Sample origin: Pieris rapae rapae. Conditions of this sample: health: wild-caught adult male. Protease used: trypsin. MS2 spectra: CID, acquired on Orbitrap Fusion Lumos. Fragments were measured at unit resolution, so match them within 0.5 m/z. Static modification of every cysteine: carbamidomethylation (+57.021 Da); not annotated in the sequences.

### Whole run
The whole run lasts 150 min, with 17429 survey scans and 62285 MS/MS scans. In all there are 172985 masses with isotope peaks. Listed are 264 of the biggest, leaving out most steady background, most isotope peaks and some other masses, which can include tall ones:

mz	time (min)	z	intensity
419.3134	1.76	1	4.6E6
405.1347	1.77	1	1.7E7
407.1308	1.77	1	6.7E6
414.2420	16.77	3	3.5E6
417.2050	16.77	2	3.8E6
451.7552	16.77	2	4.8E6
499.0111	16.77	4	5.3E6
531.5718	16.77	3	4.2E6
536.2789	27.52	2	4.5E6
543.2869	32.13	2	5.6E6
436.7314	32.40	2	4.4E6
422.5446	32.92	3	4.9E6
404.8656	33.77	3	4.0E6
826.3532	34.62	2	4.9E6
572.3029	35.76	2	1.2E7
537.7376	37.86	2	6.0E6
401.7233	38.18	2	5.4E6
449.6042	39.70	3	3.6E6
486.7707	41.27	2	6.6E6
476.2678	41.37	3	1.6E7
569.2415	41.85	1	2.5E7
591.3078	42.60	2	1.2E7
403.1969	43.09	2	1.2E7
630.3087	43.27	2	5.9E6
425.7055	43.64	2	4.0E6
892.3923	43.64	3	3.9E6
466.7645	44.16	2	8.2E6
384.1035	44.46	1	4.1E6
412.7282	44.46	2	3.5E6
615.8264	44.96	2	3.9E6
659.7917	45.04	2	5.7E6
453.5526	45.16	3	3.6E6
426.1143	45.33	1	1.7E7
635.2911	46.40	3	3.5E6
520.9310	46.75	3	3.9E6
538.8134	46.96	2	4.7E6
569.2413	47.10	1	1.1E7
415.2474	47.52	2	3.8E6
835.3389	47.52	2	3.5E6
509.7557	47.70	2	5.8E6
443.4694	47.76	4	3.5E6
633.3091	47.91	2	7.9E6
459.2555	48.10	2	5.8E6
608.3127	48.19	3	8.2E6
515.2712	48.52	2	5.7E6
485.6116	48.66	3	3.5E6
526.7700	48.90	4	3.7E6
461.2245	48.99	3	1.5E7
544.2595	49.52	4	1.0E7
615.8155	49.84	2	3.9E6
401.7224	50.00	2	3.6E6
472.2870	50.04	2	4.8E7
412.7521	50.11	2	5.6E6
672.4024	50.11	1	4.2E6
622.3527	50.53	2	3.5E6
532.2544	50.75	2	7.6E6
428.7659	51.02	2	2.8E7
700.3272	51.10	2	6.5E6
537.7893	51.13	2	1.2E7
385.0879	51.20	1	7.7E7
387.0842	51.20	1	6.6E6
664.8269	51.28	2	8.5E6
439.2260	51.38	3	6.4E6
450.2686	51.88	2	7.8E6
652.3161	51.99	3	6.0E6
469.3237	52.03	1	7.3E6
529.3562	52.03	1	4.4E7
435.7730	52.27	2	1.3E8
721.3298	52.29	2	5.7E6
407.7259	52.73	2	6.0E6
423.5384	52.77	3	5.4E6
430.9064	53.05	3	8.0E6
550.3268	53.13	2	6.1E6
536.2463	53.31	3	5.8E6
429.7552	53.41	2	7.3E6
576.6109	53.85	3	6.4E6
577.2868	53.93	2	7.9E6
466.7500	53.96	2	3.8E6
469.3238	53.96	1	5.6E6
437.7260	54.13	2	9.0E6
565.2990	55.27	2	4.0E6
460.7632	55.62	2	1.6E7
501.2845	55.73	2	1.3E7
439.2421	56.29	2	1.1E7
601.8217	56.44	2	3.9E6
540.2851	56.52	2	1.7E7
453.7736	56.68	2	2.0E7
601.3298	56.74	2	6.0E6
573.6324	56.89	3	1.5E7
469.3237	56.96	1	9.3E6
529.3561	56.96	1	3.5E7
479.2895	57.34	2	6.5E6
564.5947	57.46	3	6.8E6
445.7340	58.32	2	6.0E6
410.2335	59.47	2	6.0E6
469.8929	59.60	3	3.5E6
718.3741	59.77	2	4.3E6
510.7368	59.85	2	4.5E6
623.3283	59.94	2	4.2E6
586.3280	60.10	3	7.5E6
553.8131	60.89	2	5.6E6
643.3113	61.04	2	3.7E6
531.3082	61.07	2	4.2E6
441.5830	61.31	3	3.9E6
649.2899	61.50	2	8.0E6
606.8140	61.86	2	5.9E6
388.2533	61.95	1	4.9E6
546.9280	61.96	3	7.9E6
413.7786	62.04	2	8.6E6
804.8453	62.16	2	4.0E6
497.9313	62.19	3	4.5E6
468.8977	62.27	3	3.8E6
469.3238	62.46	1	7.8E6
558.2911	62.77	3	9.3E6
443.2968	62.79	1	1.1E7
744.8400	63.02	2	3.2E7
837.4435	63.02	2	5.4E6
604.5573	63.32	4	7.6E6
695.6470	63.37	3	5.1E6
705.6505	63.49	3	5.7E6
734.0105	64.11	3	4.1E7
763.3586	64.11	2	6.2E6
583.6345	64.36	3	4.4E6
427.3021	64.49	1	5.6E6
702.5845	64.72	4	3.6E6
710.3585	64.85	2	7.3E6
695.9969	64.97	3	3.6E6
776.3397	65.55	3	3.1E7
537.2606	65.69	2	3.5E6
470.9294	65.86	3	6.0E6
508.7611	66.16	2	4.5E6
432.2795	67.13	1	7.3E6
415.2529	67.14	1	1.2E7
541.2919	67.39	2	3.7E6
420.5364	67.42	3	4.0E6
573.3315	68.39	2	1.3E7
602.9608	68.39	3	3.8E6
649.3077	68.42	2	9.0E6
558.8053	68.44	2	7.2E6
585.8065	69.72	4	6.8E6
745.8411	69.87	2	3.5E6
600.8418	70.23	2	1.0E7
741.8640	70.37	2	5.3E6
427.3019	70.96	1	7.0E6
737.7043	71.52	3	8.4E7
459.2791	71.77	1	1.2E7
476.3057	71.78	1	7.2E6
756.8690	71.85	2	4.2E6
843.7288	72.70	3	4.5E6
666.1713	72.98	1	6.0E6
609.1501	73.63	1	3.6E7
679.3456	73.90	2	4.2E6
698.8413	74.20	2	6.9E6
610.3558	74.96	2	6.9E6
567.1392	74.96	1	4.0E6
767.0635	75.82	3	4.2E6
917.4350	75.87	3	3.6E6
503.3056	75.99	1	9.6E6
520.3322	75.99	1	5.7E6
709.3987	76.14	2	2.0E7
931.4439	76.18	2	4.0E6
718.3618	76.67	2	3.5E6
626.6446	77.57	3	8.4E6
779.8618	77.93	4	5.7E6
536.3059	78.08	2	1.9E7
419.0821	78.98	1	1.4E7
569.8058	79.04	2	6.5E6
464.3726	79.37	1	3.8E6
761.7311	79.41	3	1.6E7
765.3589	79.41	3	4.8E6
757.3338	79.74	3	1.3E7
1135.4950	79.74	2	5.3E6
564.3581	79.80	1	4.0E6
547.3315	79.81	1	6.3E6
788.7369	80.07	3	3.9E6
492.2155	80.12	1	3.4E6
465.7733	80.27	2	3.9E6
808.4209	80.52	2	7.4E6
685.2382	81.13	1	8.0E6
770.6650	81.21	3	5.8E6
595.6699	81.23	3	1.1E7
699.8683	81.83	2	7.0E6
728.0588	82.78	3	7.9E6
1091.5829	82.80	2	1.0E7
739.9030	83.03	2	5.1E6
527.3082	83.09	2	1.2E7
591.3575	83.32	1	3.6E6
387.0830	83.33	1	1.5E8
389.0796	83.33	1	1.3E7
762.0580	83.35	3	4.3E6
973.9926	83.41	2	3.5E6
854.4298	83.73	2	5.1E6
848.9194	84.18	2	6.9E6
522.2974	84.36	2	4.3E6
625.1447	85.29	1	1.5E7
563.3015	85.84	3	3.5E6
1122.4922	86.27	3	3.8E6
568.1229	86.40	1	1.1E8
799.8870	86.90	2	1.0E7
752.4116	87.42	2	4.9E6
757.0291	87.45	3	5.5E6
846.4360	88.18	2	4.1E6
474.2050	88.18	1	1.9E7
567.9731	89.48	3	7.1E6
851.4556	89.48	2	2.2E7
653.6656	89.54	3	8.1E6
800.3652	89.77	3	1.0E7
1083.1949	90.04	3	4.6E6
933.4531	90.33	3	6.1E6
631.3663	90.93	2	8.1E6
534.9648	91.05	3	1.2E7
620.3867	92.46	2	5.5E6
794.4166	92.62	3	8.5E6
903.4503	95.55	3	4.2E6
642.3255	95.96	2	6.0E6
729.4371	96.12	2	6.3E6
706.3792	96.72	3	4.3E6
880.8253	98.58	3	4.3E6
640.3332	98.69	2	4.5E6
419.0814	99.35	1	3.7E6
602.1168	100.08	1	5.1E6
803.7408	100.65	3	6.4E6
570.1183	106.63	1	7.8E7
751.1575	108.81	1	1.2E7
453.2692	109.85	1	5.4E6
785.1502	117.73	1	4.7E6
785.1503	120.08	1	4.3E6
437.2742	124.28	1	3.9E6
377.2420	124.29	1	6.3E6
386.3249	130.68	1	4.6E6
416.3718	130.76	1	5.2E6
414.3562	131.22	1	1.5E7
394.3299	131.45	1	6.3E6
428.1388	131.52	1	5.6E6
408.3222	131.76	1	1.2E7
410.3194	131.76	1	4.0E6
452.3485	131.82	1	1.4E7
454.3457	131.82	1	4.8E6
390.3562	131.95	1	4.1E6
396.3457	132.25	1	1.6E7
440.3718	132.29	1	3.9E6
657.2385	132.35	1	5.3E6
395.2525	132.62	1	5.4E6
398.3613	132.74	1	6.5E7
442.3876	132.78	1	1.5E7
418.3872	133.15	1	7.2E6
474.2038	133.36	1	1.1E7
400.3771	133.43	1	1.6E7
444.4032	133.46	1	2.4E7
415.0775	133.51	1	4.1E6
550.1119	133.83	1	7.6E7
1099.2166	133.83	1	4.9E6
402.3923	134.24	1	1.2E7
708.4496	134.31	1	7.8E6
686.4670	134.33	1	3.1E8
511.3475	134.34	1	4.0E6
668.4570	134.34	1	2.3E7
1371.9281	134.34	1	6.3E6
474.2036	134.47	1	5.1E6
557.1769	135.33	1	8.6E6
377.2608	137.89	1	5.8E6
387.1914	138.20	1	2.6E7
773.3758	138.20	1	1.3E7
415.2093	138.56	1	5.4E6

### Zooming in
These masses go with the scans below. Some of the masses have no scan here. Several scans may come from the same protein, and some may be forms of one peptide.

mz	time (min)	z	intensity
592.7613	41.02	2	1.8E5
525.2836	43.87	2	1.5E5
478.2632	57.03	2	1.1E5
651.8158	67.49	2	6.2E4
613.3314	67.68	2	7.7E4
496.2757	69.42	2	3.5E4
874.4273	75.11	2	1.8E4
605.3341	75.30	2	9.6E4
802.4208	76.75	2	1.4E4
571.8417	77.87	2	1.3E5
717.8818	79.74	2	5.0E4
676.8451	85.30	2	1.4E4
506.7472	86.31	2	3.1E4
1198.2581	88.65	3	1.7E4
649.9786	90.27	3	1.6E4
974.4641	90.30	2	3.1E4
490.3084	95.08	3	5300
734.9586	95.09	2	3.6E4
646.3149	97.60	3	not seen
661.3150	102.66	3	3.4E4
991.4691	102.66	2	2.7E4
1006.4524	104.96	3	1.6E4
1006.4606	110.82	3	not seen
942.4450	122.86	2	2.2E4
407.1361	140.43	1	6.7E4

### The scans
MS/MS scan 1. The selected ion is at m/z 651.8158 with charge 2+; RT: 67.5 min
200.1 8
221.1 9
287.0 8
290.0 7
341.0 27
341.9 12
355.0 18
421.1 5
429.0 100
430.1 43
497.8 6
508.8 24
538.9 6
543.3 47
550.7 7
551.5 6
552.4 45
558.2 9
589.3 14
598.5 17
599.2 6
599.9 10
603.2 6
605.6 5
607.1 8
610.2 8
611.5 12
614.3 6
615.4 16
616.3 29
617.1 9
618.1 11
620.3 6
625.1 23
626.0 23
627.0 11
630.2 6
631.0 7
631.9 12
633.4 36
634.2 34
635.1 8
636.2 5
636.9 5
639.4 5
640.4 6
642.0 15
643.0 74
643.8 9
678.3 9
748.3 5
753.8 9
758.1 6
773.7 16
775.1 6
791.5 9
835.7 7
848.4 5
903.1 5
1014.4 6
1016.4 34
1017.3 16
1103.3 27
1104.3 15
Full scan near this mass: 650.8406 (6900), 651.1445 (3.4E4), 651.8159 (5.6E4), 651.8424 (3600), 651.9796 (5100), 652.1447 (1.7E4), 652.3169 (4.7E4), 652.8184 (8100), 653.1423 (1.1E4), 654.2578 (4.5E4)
Peak annotations: 643.0 (p-H2O²⁺), 543.3 (y10-H2O²⁺), 552.4 (y10²⁺), 1016.4 (y9), 616.3 (y11²⁺), 1103.3 (y10), 508.8 (y9²⁺), 625.1 (b7), 1017.3 (y9 13C), 1104.3 (y10 13C), 678.3 (y5), 200.1 (b2), 287.0 (b3), 607.1 (b7-H2O or y11-H2O²⁺), 290.0 (y2), 421.1 (y3)
Top candidate: AQSPGALWAMDR (confident)
From: cAMP-dependent protein kinase type II regulatory subunit (PIBRA_LOCUS5951, A0A9P0XBY5, Pieris brassicae)

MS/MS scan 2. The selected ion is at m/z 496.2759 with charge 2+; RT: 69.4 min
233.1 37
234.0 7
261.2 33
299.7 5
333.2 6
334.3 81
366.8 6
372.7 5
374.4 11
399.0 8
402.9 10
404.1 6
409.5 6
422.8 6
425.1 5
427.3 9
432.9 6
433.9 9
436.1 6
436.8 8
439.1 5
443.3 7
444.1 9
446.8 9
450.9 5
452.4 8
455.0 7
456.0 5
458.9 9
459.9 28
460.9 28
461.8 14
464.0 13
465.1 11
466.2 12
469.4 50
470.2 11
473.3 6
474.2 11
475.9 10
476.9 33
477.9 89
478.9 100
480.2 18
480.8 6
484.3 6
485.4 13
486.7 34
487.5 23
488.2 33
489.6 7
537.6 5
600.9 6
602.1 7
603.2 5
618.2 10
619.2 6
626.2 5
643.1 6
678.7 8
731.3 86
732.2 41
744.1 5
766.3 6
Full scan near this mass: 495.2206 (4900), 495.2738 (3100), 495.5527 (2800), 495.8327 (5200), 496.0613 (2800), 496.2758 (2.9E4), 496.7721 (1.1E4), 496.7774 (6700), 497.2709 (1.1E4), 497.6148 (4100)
Peak annotations: 731.3 (y6), 732.2 (y6 13C), 233.1 (a2), 488.2 (p-NH3²⁺), 261.2 (y2 or b2), 374.4 (y3 or b3), 618.2 (y5 or b5)
Top candidate: FIIDELNK (leaning)
From: Cilia- and flagella-associated protein 43 (PIBRA_LOCUS3213, A0A9P0TCF6, Pieris brassicae), if the peptide is right

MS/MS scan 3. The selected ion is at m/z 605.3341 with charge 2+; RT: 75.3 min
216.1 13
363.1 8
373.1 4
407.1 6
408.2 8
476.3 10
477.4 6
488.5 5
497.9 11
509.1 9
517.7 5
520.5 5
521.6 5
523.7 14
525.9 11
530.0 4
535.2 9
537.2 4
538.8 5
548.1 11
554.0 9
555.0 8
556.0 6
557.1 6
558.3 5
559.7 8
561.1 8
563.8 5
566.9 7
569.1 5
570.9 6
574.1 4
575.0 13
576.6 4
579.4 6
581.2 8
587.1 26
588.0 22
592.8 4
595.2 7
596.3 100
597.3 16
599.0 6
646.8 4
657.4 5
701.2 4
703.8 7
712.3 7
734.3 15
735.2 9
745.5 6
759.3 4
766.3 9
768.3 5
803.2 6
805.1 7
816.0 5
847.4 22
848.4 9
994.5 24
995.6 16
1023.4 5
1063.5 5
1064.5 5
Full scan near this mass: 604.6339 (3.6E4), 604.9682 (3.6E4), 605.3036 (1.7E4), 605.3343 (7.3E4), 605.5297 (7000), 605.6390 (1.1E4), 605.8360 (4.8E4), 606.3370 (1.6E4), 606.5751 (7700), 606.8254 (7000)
Peak annotations: 596.3 (p-H2O²⁺), 587.1 (b5-NH3), 994.5 (y8), 847.4 (y7), 995.6 (y8 13C), 734.3 (y6), 216.1 (b2), 497.9 (y8²⁺), 476.3 (b4), 848.4 (y7 13C), 535.2 (y4), 735.2 (y6 13C), 363.1 (b3), 407.1 (y3), 657.4 (b6-H2O), 1063.5 (b9)
Top candidate: NTFLQAQFLK (confident)
From: Uncharacterized protein (PMACD_LOCUS1445, A0A821M750, Pieris macdunnoughi)

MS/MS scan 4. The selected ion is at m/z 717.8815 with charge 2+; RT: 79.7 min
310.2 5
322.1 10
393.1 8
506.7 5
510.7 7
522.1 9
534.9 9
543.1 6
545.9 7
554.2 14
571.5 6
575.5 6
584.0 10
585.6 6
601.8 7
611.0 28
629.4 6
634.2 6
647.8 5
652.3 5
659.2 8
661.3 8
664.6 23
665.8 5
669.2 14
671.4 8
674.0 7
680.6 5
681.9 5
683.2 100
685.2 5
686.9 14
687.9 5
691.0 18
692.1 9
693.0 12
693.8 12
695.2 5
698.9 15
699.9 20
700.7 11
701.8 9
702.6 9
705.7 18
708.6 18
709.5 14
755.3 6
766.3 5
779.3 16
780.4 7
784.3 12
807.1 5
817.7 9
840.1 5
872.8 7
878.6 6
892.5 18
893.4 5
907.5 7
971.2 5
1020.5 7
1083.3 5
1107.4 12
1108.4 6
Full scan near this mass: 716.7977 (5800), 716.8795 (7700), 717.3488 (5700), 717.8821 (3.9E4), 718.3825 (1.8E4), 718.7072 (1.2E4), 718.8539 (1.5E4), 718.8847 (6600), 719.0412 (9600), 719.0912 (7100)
Peak annotations: 611.0 (y10²⁺), 708.6 (p-H2O²⁺), 892.5 (y7), 779.3 (y6), 554.2 (y9²⁺), 1107.4 (y9), 784.3 (b7), 322.1 (y2), 522.1 (y4), 393.1 (y3), 661.3 (y11²⁺), 1020.5 (y8), 780.4 (y6 13C), 510.7 (y8²⁺), 1108.4 (y9 13C), 543.1 (b5), 634.2 (y5-NH3), 893.4 (y7 13C), 766.3 (b7-H2O), 310.2 (b3-H2O)
Top candidate: LTLSQLQEEAFR (confident)
From: Lysosome-associated membrane glycoprotein 5 (PIBRA_LOCUS358, A0A9P0SND3, Pieris brassicae)

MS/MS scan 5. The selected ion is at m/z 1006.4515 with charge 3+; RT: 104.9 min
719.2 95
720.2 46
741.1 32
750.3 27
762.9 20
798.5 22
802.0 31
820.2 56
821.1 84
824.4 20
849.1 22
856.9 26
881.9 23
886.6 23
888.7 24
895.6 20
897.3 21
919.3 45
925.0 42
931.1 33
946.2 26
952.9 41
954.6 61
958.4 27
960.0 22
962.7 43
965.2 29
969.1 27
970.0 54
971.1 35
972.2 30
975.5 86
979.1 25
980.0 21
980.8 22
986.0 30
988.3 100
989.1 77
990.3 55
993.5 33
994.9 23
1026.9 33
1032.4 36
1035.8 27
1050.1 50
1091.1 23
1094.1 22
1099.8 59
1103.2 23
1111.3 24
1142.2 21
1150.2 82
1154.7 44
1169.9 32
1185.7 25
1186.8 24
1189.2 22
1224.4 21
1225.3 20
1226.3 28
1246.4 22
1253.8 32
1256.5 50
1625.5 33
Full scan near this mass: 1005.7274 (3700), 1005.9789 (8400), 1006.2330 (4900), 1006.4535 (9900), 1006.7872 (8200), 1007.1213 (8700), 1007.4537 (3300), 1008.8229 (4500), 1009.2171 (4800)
Peak annotations: 719.2 (y7), 1150.2 (b21²⁺), 1099.8 (b20²⁺), 820.2 (y8), 1050.1 (b19²⁺), 720.2 (y7 13C), 919.3 (y9), 1032.4 (y10), 993.5 (b18²⁺), 1111.3 (b10), 886.6 (b16²⁺), 1246.4 (y12), 849.1 (b8), 897.3 (y17²⁺), 1224.4 (b11), 1225.3 (b11 13C)
Top candidate: QGDDGDNFYVIEN[Deamidated]GVFDVLVTGDDGVEK (leaning)
From: cAMP-dependent protein kinase type II regulatory subunit (PIBRA_LOCUS5951, A0A9P0XBY5, Pieris brassicae), if the peptide is right

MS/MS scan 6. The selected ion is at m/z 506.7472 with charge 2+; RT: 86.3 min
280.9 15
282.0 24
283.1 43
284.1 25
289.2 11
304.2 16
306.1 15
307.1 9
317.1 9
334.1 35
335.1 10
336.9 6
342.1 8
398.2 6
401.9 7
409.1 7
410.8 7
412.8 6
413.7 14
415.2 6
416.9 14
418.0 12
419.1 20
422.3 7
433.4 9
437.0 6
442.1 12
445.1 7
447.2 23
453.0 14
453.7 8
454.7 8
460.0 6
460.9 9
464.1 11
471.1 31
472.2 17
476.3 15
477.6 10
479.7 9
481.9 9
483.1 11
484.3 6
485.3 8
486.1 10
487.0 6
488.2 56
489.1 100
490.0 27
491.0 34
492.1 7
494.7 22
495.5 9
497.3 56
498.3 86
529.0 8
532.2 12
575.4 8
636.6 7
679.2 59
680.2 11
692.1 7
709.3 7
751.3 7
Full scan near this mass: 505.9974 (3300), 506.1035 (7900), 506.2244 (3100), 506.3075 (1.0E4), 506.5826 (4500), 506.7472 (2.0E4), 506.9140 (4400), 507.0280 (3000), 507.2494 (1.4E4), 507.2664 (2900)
Peak annotations: 679.2 (y5), 497.3 (p-H2O²⁺), 334.1 (b2), 419.1 (y3), 304.2 (y2), 306.1 (a2), 413.7 (y6²⁺), 453.0 (a3), 532.2 (y4), 680.2 (y5 13C), 709.3 (b5)
Top candidate: WFFLDER (confident)
From: Glycerophosphocholine phosphodiesterase GPCPD1 (PMACD_LOCUS1241, A0A821M2S1, Pieris macdunnoughi)

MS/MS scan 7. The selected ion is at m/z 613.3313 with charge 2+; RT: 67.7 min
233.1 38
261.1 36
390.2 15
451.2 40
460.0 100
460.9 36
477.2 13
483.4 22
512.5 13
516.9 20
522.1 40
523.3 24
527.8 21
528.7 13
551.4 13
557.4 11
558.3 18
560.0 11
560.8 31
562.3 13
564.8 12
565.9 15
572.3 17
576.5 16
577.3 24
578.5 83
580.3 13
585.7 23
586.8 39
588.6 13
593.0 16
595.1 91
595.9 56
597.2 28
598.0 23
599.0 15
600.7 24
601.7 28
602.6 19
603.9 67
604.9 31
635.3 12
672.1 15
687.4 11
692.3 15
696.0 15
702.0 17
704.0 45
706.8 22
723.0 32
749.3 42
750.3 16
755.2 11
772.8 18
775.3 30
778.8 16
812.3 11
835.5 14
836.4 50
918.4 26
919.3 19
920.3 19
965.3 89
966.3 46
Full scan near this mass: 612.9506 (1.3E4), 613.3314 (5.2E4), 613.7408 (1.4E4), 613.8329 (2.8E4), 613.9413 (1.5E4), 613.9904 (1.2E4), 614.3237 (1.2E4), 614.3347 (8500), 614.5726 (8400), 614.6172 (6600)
Peak annotations: 965.3 (y9), 603.9 (p-H2O²⁺), 836.4 (y8), 966.3 (y9 13C), 749.3 (y7), 451.2 (y3), 522.1 (y4), 233.1 (a2), 261.1 (b2), 775.3 (b8), 483.4 (y9²⁺), 750.3 (y7 13C), 390.2 (b3), 692.3 (y6), 477.2 (b4), 635.3 (y5)
Top candidate: FIESGGIAYIR (confident)
From: Uncharacterized protein (PMACD_LOCUS3085, A0A821P116, Pieris macdunnoughi)

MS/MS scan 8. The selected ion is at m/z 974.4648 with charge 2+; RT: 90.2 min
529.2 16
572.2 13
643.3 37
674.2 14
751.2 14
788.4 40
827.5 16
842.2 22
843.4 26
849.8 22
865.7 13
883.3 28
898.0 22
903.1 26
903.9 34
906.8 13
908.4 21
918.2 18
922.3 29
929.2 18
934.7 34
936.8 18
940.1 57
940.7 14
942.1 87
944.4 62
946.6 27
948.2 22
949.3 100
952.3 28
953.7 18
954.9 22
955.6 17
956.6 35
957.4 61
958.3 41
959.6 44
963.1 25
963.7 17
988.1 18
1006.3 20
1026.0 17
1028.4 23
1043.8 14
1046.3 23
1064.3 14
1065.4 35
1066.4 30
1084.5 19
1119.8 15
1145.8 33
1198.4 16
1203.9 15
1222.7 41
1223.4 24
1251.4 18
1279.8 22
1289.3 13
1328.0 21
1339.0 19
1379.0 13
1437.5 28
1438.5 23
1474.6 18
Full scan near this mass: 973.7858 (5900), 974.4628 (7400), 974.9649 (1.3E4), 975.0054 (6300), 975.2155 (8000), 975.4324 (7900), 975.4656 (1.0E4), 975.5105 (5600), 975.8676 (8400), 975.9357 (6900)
Peak annotations: 1065.4 (y9), 1066.4 (y9 13C), 1437.5 (y12), 883.3 (b7), 1046.3 (b8), 1028.4 (b8-H2O), 1438.5 (y12 13C), 1474.6 (b12), 1251.4 (y10)
Top candidate: YSFIGEWYDNQASLVR (fairly confident)
From: DM10 domain-containing protein (PMACD_LOCUS3067, A0A821NW74, Pieris macdunnoughi)

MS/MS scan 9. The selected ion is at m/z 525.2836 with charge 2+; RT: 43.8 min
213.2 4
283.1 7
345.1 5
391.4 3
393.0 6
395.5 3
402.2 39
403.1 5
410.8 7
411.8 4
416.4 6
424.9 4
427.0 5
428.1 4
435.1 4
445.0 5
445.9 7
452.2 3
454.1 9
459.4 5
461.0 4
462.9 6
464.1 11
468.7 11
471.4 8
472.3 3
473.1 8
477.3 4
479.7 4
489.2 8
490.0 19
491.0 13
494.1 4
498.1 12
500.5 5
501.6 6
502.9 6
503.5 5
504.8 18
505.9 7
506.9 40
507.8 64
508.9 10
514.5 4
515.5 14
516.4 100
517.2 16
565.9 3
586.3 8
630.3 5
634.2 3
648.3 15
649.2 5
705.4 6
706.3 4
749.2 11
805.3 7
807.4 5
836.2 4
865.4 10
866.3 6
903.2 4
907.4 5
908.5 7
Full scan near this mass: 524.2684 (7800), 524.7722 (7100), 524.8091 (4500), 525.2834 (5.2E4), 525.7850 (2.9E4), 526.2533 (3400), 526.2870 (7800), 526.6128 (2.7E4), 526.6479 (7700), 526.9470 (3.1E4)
Peak annotations: 516.4 (p-H2O²⁺), 402.2 (y4), 490.0 (y10²⁺), 648.3 (b7), 515.5 (y5), 464.1 (b5), 749.2 (y7), 454.1 (y9²⁺), 586.3 (y6), 283.1 (b4-H2O), 705.4 (b8), 649.2 (b7 13C), 345.1 (y3), 630.3 (b7-H2O), 403.1 (y4 13C)
Top candidate: AASAYAIGPTK (confident)
From: cAMP-dependent protein kinase type II regulatory subunit (PIBRA_LOCUS5951, A0A9P0XBY5, Pieris brassicae)

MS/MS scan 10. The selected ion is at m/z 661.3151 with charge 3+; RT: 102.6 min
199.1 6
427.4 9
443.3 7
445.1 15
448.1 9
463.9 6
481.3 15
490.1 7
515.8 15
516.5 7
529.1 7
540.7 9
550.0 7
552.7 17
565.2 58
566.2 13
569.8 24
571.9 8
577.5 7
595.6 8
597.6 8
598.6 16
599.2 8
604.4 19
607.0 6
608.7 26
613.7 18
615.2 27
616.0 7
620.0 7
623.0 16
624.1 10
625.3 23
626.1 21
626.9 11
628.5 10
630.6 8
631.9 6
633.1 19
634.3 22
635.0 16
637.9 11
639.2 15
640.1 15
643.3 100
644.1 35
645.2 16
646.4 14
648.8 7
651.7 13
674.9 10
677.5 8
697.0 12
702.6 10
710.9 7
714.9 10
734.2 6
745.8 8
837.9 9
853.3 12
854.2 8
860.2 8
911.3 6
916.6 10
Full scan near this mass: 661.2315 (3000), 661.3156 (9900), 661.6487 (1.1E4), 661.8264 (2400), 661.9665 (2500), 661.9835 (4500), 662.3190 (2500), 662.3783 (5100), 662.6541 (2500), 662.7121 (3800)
Peak annotations: 643.3 (b6), 565.2 (b10²⁺), 644.1 (b6 13C), 625.3 (y5), 515.8 (b9²⁺), 853.3 (y7), 714.9 (b13²⁺), 540.7 (y9²⁺), 427.4 (y7²⁺)
Top candidate: SLDAQQMQQVLDAMFEK (fairly confident)
From: cAMP-dependent protein kinase type II regulatory subunit (PIBRA_LOCUS5951, A0A9P0XBY5, Pieris brassicae)

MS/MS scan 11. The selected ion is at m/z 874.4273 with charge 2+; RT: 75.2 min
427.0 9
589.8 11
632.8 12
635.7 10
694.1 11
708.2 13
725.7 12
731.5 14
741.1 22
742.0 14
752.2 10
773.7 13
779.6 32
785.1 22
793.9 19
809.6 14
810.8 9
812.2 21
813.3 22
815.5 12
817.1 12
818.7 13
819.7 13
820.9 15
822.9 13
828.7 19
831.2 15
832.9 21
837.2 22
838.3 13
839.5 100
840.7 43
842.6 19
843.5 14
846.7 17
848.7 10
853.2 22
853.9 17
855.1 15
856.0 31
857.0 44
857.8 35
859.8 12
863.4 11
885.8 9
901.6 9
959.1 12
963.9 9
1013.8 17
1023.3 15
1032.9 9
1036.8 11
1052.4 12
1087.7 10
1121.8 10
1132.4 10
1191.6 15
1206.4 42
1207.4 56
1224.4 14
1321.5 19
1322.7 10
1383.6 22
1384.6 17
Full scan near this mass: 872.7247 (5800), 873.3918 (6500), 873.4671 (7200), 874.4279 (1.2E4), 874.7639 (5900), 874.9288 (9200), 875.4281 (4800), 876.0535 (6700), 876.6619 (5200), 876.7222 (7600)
Peak annotations: 1207.4 (b12-NH3), 1206.4 (y11), 837.2 (y7), 1321.5 (y12), 1023.3 (b10-NH3), 1224.4 (b12), 838.3 (y7 13C), 708.2 (y6 or b7-H2O), 427.0 (b4)
Top candidate: ALELDPSNAEALEGYR (fairly confident)
From: Stress-induced-phosphoprotein 1 (PIBRA_LOCUS544, A0A9P0WVL7, Pieris brassicae)

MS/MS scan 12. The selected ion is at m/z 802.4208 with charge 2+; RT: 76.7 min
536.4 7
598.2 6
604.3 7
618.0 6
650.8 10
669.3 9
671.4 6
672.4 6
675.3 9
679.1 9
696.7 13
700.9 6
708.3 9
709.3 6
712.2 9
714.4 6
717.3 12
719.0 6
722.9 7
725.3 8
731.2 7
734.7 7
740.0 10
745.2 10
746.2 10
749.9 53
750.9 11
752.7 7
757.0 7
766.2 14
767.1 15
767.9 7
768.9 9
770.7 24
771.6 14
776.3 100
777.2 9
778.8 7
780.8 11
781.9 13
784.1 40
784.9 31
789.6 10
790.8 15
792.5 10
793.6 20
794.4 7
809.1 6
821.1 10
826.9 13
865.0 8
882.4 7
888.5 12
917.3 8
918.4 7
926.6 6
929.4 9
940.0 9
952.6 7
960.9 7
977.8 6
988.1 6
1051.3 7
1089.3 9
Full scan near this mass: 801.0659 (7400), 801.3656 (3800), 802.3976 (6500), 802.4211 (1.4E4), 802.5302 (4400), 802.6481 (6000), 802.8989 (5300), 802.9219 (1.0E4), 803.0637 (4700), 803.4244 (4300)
Peak annotations: 793.6 (p-H2O²⁺), 675.3 (y6), 929.4 (b9), 669.3 (b7-H2O), 917.3 (y8), 604.3 (y5), 598.2 (b6-H2O)
Top candidate: VLCAATAELAQELSK (fairly confident)
From: Inositol-1-monophosphatase (PMACD_LOCUS15988, A0A821Y4M2, Pieris macdunnoughi)

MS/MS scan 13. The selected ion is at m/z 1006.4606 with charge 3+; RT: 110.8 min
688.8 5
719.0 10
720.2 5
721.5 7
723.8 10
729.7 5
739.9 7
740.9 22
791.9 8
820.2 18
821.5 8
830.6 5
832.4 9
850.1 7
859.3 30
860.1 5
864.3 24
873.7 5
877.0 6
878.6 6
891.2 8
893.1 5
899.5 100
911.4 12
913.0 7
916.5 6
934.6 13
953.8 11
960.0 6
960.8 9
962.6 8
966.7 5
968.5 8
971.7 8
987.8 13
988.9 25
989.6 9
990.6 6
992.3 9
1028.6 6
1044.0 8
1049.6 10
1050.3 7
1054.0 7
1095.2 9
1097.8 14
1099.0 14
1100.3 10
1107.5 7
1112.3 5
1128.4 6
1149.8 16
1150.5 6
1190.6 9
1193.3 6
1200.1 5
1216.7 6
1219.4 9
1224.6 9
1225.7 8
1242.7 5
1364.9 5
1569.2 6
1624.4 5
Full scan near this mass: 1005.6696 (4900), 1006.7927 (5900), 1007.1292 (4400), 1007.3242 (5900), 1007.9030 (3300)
Peak annotations: 820.2 (y8), 953.8 (y18²⁺), 719.0 (y7), 1049.6 (b19²⁺), 1224.6 (b11), 832.4 (y16²⁺), 1225.7 (b11 13C), 720.2 (y7 13C)
Top candidate: QGDDGDNFYVIENGVFDVLVTGDDGVEK isolated at M+1 (tentative)
From: cAMP-dependent protein kinase type II regulatory subunit (PIBRA_LOCUS5951, A0A9P0XBY5, Pieris brassicae), if the peptide is right

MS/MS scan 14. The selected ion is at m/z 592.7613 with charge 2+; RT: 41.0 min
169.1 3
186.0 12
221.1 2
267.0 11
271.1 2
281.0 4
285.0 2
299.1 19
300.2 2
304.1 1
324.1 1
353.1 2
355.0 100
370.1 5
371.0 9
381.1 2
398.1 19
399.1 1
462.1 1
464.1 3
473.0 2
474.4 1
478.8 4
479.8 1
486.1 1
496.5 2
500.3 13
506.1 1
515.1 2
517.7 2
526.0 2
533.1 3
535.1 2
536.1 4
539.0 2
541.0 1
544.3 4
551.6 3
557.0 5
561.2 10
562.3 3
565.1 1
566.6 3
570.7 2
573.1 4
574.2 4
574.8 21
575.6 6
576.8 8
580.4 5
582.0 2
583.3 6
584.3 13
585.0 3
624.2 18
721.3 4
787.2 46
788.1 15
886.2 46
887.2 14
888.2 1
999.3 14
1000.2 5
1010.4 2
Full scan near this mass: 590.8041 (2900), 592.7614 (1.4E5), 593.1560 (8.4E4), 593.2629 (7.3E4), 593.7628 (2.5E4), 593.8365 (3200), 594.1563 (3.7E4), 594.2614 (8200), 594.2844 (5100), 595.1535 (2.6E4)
Peak annotations: 886.2 (y6), 787.2 (y5), 299.1 (b3), 398.1 (b4), 624.2 (y4), 788.1 (y5 13C), 999.3 (y7), 887.2 (y6 13C), 500.3 (y7²⁺), 186.0 (b2), 561.2 (b5), 1000.2 (y7 13C), 370.1 (a4), 721.3 (b6), 544.3 (b5-NH3), 464.1 (y3), 562.3 (b5 13C), 169.1 (b2-NH3), 1010.4 (b8), 399.1 (b4 13C), 304.1 (y2)
Top candidate: GQIVYCCER (confident)
From: Uncharacterized protein (PMACD_LOCUS3085, A0A821P116, Pieris macdunnoughi)

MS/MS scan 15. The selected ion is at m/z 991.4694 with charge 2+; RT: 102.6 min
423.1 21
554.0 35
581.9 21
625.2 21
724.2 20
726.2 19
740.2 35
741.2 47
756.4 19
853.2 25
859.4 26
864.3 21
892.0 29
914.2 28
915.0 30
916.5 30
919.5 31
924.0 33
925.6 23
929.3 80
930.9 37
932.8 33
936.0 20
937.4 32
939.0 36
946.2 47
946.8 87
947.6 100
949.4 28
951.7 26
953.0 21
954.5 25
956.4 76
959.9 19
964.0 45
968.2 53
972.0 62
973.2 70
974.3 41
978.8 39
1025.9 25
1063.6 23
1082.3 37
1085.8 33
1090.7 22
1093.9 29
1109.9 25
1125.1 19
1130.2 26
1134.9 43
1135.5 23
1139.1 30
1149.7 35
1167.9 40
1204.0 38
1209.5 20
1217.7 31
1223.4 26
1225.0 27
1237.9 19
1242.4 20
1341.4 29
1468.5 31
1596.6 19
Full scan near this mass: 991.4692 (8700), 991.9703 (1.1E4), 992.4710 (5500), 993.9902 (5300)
Peak annotations: 740.2 (y6), 554.0 (y4), 853.2 (y7), 1063.6 (y9-NH3), 423.1 (y3), 625.2 (y5 or b6-H2O), 1242.4 (b11), 756.4 (b7-H2O)
Top candidate: SLDAQQMQQVLDAMFEK (fairly confident)
From: cAMP-dependent protein kinase type II regulatory subunit (PIBRA_LOCUS5951, A0A9P0XBY5, Pieris brassicae)

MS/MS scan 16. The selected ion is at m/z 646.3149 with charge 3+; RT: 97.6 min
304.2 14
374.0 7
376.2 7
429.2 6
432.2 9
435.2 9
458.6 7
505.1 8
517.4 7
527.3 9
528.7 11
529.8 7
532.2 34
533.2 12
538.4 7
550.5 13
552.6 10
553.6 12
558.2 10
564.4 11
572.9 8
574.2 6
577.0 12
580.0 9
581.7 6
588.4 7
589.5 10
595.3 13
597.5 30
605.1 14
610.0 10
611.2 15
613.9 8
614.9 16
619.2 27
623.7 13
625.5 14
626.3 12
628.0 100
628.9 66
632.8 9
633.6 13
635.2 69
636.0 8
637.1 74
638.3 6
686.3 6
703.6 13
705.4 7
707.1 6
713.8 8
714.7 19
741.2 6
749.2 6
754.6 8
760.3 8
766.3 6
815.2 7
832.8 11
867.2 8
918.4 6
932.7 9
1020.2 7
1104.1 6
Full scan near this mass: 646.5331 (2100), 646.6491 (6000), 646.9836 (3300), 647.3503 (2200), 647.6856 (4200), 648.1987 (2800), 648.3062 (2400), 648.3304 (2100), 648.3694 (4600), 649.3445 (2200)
Peak annotations: 532.2 (y4), 304.2 (y2), 703.6 (b10²⁺), 533.2 (y4 13C), 553.6 (b8²⁺), 705.4 (b5), 918.4 (y7)
Top candidate: KQWFDQWSWLLDER (fairly confident)
From: Uncharacterized protein (PIBRA_LOCUS14320, A0A9P0U1D9, Pieris brassicae)

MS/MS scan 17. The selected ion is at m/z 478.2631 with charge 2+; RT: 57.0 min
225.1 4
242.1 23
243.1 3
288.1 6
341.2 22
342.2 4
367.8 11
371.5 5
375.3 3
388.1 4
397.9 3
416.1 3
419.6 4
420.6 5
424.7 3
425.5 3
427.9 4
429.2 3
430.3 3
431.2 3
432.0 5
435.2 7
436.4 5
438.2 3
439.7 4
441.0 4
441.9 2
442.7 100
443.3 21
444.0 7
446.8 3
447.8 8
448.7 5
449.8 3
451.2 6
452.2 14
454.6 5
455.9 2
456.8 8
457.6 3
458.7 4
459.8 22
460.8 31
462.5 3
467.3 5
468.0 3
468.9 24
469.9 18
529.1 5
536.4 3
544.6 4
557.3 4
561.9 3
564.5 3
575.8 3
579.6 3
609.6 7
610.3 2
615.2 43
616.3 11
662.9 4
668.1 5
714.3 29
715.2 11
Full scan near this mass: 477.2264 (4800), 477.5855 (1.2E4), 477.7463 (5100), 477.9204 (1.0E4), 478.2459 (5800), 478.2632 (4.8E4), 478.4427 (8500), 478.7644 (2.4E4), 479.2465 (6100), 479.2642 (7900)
Peak annotations: 615.2 (y5), 714.3 (y6), 242.1 (b2), 341.2 (b3), 715.2 (y6 13C), 616.3 (y5 13C), 288.1 (y2), 225.1 (b2-NH3), 438.2 (b4)
Top candidate: IQVPDDLR (fairly confident)
From: cAMP-dependent protein kinase type II regulatory subunit (PIBRA_LOCUS5951, A0A9P0XBY5, Pieris brassicae)

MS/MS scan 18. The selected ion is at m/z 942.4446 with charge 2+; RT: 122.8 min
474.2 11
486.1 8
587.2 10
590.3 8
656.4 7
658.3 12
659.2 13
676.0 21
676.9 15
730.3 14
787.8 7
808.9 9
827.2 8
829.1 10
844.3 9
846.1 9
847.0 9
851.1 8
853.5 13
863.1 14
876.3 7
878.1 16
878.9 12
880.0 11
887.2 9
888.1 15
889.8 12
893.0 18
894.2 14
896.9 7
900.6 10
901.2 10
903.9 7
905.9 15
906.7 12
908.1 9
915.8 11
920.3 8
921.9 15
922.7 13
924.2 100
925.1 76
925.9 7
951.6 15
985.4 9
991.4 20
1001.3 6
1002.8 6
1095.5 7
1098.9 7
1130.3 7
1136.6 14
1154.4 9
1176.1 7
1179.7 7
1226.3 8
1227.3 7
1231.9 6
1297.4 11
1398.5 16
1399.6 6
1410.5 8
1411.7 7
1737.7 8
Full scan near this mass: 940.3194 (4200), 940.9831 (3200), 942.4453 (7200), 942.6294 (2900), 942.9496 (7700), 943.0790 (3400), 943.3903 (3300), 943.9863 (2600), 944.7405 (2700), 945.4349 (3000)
Peak annotations: 991.4 (y9), 893.0 (b7), 1398.5 (y12), 878.1 (y15²⁺), 730.3 (b6), 658.3 (y6), 1297.4 (b11), 474.2 (y4), 587.2 (y5), 844.3 (y8), 1154.4 (y10), 486.1 (b4), 1226.3 (b10), 1410.5 (b12), 827.2 (y8-NH3), 1227.3 (b10 13C), 876.3 (b7-NH3), 1399.6 (y12 13C)
Top candidate: [Acetyl]-SDQIDEYFDAALDLVK (confident)
From: Inositol-1-monophosphatase (PMACD_LOCUS15988, A0A821Y4M2, Pieris macdunnoughi)

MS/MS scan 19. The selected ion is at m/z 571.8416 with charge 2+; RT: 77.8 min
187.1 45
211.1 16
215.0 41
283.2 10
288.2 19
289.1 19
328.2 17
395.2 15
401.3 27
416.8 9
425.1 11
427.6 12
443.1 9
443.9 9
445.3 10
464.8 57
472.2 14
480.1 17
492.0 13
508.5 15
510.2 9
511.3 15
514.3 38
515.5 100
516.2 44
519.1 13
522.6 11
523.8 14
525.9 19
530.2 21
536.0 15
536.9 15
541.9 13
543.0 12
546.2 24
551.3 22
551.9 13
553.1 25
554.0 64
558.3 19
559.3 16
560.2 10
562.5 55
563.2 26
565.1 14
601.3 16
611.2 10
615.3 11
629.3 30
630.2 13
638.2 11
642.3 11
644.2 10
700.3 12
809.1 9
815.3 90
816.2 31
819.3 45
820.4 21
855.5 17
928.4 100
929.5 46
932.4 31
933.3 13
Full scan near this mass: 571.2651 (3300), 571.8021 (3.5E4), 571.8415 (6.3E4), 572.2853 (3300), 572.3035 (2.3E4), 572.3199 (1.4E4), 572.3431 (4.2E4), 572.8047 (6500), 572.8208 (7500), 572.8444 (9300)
Peak annotations: 928.4 (y8), 815.3 (y7), 464.8 (y8²⁺), 562.5 (p-H2O²⁺), 929.5 (y8 13C), 187.1 (a2), 215.0 (b2), 514.3 (y4), 816.2 (y7 13C), 629.3 (b6), 401.3 (y3), 288.2 (y2), 855.5 (b8), 328.2 (b3), 630.2 (b6 13C), 700.3 (y6), 425.1 (b4-H2O), 611.2 (b6-H2O), 443.1 (b4)
Top candidate: TLIDGELIIR (confident)
From: cAMP-dependent protein kinase type II regulatory subunit (PIBRA_LOCUS5951, A0A9P0XBY5, Pieris brassicae)

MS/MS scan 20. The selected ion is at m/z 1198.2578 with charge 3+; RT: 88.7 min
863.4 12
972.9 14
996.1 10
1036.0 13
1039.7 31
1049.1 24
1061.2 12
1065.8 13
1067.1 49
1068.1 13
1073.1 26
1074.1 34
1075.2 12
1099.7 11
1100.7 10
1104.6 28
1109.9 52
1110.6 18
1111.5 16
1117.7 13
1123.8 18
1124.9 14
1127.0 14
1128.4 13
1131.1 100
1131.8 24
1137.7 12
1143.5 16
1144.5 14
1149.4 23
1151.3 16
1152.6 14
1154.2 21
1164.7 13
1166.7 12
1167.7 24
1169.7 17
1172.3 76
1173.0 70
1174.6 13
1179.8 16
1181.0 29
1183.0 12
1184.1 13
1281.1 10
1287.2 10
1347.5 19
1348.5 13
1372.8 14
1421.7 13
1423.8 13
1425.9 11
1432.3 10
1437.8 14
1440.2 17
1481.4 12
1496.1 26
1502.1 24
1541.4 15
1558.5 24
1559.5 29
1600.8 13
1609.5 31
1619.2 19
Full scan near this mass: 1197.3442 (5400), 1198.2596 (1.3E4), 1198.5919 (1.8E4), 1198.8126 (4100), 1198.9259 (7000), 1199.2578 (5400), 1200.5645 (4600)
Peak annotations: 1109.9 (b21²⁺), 1074.1 (y20²⁺), 1039.7 (b30³⁺), 1609.5 (b31²⁺), 1131.8 (y21²⁺), 1619.2 (y31²⁺), 1440.2 (y27²⁺), 1166.7 (b22²⁺), 1281.1 (b24²⁺), 996.1 (b19²⁺)
Top candidate: EILGTAQ[Deamidated]SVGCTIDGRPPHDLINDINSGALTIDE (tentative); EILGTAQSVGCTIDGRPPHDLINDINSGALTIDE isolated at M+1 (doubtful)
From: Large ribosomal subunit protein uL11 (PIBRA_LOCUS5874, A0A9P0TCW4, Pieris brassicae), if the peptide is right

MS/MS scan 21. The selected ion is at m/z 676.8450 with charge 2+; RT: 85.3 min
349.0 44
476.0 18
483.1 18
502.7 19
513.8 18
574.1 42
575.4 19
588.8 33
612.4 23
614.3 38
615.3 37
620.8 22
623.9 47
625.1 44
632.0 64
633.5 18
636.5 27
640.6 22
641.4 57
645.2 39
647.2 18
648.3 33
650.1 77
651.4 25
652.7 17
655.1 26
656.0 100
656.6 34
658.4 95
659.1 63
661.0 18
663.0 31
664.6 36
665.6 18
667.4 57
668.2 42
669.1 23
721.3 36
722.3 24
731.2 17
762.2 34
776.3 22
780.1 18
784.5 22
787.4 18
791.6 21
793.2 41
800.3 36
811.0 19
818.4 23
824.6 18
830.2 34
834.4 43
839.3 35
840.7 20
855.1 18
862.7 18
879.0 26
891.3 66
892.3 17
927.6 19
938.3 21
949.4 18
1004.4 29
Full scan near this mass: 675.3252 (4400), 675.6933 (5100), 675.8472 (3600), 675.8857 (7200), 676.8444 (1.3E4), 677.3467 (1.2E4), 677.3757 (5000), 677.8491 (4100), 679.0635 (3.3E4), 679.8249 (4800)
Peak annotations: 891.3 (y9), 349.0 (y3 or b3), 834.4 (y8), 574.1 (y6), 721.3 (y7), 1004.4 (y10 or b10), 502.7 (y10²⁺), 892.3 (y9 13C)
Top candidate: NSFLGLFPAGDSK (confident)
From: Glycerophosphocholine phosphodiesterase GPCPD1 (PMACD_LOCUS1241, A0A821M2S1, Pieris macdunnoughi)

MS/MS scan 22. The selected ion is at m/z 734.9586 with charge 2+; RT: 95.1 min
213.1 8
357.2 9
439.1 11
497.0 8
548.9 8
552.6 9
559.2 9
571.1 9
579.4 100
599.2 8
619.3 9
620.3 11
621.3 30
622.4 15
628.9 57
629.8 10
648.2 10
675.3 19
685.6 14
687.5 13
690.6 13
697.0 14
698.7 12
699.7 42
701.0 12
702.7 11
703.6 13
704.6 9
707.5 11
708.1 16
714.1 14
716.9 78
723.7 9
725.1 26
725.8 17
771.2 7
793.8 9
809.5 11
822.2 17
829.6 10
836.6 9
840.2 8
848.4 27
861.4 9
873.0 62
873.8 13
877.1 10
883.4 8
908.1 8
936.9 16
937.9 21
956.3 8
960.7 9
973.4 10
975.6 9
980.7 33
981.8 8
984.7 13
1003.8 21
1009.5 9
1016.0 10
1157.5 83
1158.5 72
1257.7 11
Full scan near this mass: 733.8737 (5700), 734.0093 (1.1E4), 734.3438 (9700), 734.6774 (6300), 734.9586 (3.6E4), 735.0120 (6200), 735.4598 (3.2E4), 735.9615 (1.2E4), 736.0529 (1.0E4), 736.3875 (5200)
Peak annotations: 579.4 (y10²⁺), 1157.5 (y10), 1158.5 (y10 13C), 628.9 (y11²⁺), 621.3 (b6), 848.4 (y7), 622.4 (b6 13C), 984.7 (b9), 648.2 (y5), 357.2 (y3), 213.1 (b2)
Top candidate: LVVPLVSLYQPLK (confident)
From: Protein transport protein SEC23 (PIBRA_LOCUS13678, A0A9P0XKV8, Pieris brassicae)

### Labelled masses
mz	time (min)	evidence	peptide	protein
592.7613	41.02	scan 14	GQIVYCCER	Uncharacterized protein (A0A821P116)
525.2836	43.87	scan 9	AASAYAIGPTK	cAMP-dependent protein kinase type II regulatory subunit (A0A9P0XBY5)
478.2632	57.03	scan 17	IQVPDDLR	cAMP-dependent protein kinase type II regulatory subunit (A0A9P0XBY5)
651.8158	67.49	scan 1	AQSPGALWAMDR	cAMP-dependent protein kinase type II regulatory subunit (A0A9P0XBY5)
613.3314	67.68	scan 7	FIESGGIAYIR	Uncharacterized protein (A0A821P116)
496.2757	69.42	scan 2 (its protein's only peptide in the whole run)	FIIDELNK (uncertain)	Cilia- and flagella-associated protein 43 (A0A9P0TCF6), if the peptide is right (rests on one peptide)
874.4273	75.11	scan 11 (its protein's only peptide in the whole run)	ALELDPSNAEALEGYR	Stress-induced-phosphoprotein 1 (A0A9P0WVL7) (rests on one peptide)
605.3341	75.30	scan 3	NTFLQAQFLK	Uncharacterized protein (A0A821M750)
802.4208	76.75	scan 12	VLCAATAELAQELSK	Inositol-1-monophosphatase (A0A821Y4M2)
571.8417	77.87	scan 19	TLIDGELIIR	cAMP-dependent protein kinase type II regulatory subunit (A0A9P0XBY5)
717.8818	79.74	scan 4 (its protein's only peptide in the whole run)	LTLSQLQEEAFR	Lysosome-associated membrane glycoprotein 5 (A0A9P0SND3) (rests on one peptide)
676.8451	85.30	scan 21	NSFLGLFPAGDSK	Glycerophosphocholine phosphodiesterase GPCPD1 (A0A821M2S1)
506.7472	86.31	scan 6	WFFLDER	Glycerophosphocholine phosphodiesterase GPCPD1 (A0A821M2S1)
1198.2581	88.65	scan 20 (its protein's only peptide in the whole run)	EILGTAQ[Deamidated]SVGCTIDGRPPHDLINDINSGALTIDE (only a guess)	Large ribosomal subunit protein uL11 (A0A9P0TCW4), if the peptide is right (rests on one peptide)
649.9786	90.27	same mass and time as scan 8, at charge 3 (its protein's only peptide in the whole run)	YSFIGEWYDNQASLVR	DM10 domain-containing protein (A0A821NW74) (rests on one peptide)
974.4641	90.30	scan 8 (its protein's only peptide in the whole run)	YSFIGEWYDNQASLVR	DM10 domain-containing protein (A0A821NW74) (rests on one peptide)
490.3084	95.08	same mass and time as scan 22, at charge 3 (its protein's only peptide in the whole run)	LVVPLVSLYQPLK	Protein transport protein SEC23 (A0A9P0XKV8) (rests on one peptide)
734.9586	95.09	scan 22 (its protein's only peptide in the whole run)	LVVPLVSLYQPLK	Protein transport protein SEC23 (A0A9P0XKV8) (rests on one peptide)
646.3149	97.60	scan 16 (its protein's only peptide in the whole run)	KQWFDQWSWLLDER	Uncharacterized protein (A0A9P0U1D9) (rests on one peptide)
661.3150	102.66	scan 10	SLDAQQMQQVLDAMFEK	cAMP-dependent protein kinase type II regulatory subunit (A0A9P0XBY5)
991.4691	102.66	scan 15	SLDAQQMQQVLDAMFEK	cAMP-dependent protein kinase type II regulatory subunit (A0A9P0XBY5)
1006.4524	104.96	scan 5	QGDDGDNFYVIEN[Deamidated]GVFDVLVTGDDGVEK (uncertain)	cAMP-dependent protein kinase type II regulatory subunit (A0A9P0XBY5), if the peptide is right
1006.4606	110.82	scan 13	QGDDGDNFYVIENGVFDVLVTGDDGVEK isolated at M+1 (uncertain)	cAMP-dependent protein kinase type II regulatory subunit (A0A9P0XBY5), if the peptide is right
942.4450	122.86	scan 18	[Acetyl]-SDQIDEYFDAALDLVK	Inositol-1-monophosphatase (A0A821Y4M2)
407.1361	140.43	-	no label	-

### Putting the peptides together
- Scans 1, 9, 10, 15, 17 and 19: 5 peptides of cAMP-dependent protein kinase type II regulatory subunit (PIBRA_LOCUS5951, A0A9P0XBY5, Pieris brassicae). These scans cover residues 9-16, 127-143, 209-220, 267-276 and 327-337 of its 556 residues. Scans 5 and 13 may belong here too.
- Scans 6 and 21: 2 peptides of Glycerophosphocholine phosphodiesterase GPCPD1 (PMACD_LOCUS1241, A0A821M2S1, Pieris macdunnoughi). These scans cover residues 4-10 and 735-747 of its 757 residues.
- Scans 7 and 14: 2 peptides of Uncharacterized protein (PMACD_LOCUS3085, A0A821P116, Pieris macdunnoughi). These scans cover residues 43-51 and 200-210 of its 403 residues.
- Scans 12 and 18: 2 peptides of Inositol-1-monophosphatase (PMACD_LOCUS15988, A0A821Y4M2, Pieris macdunnoughi). These scans cover residues 2-17 and 249-263 of its 273 residues.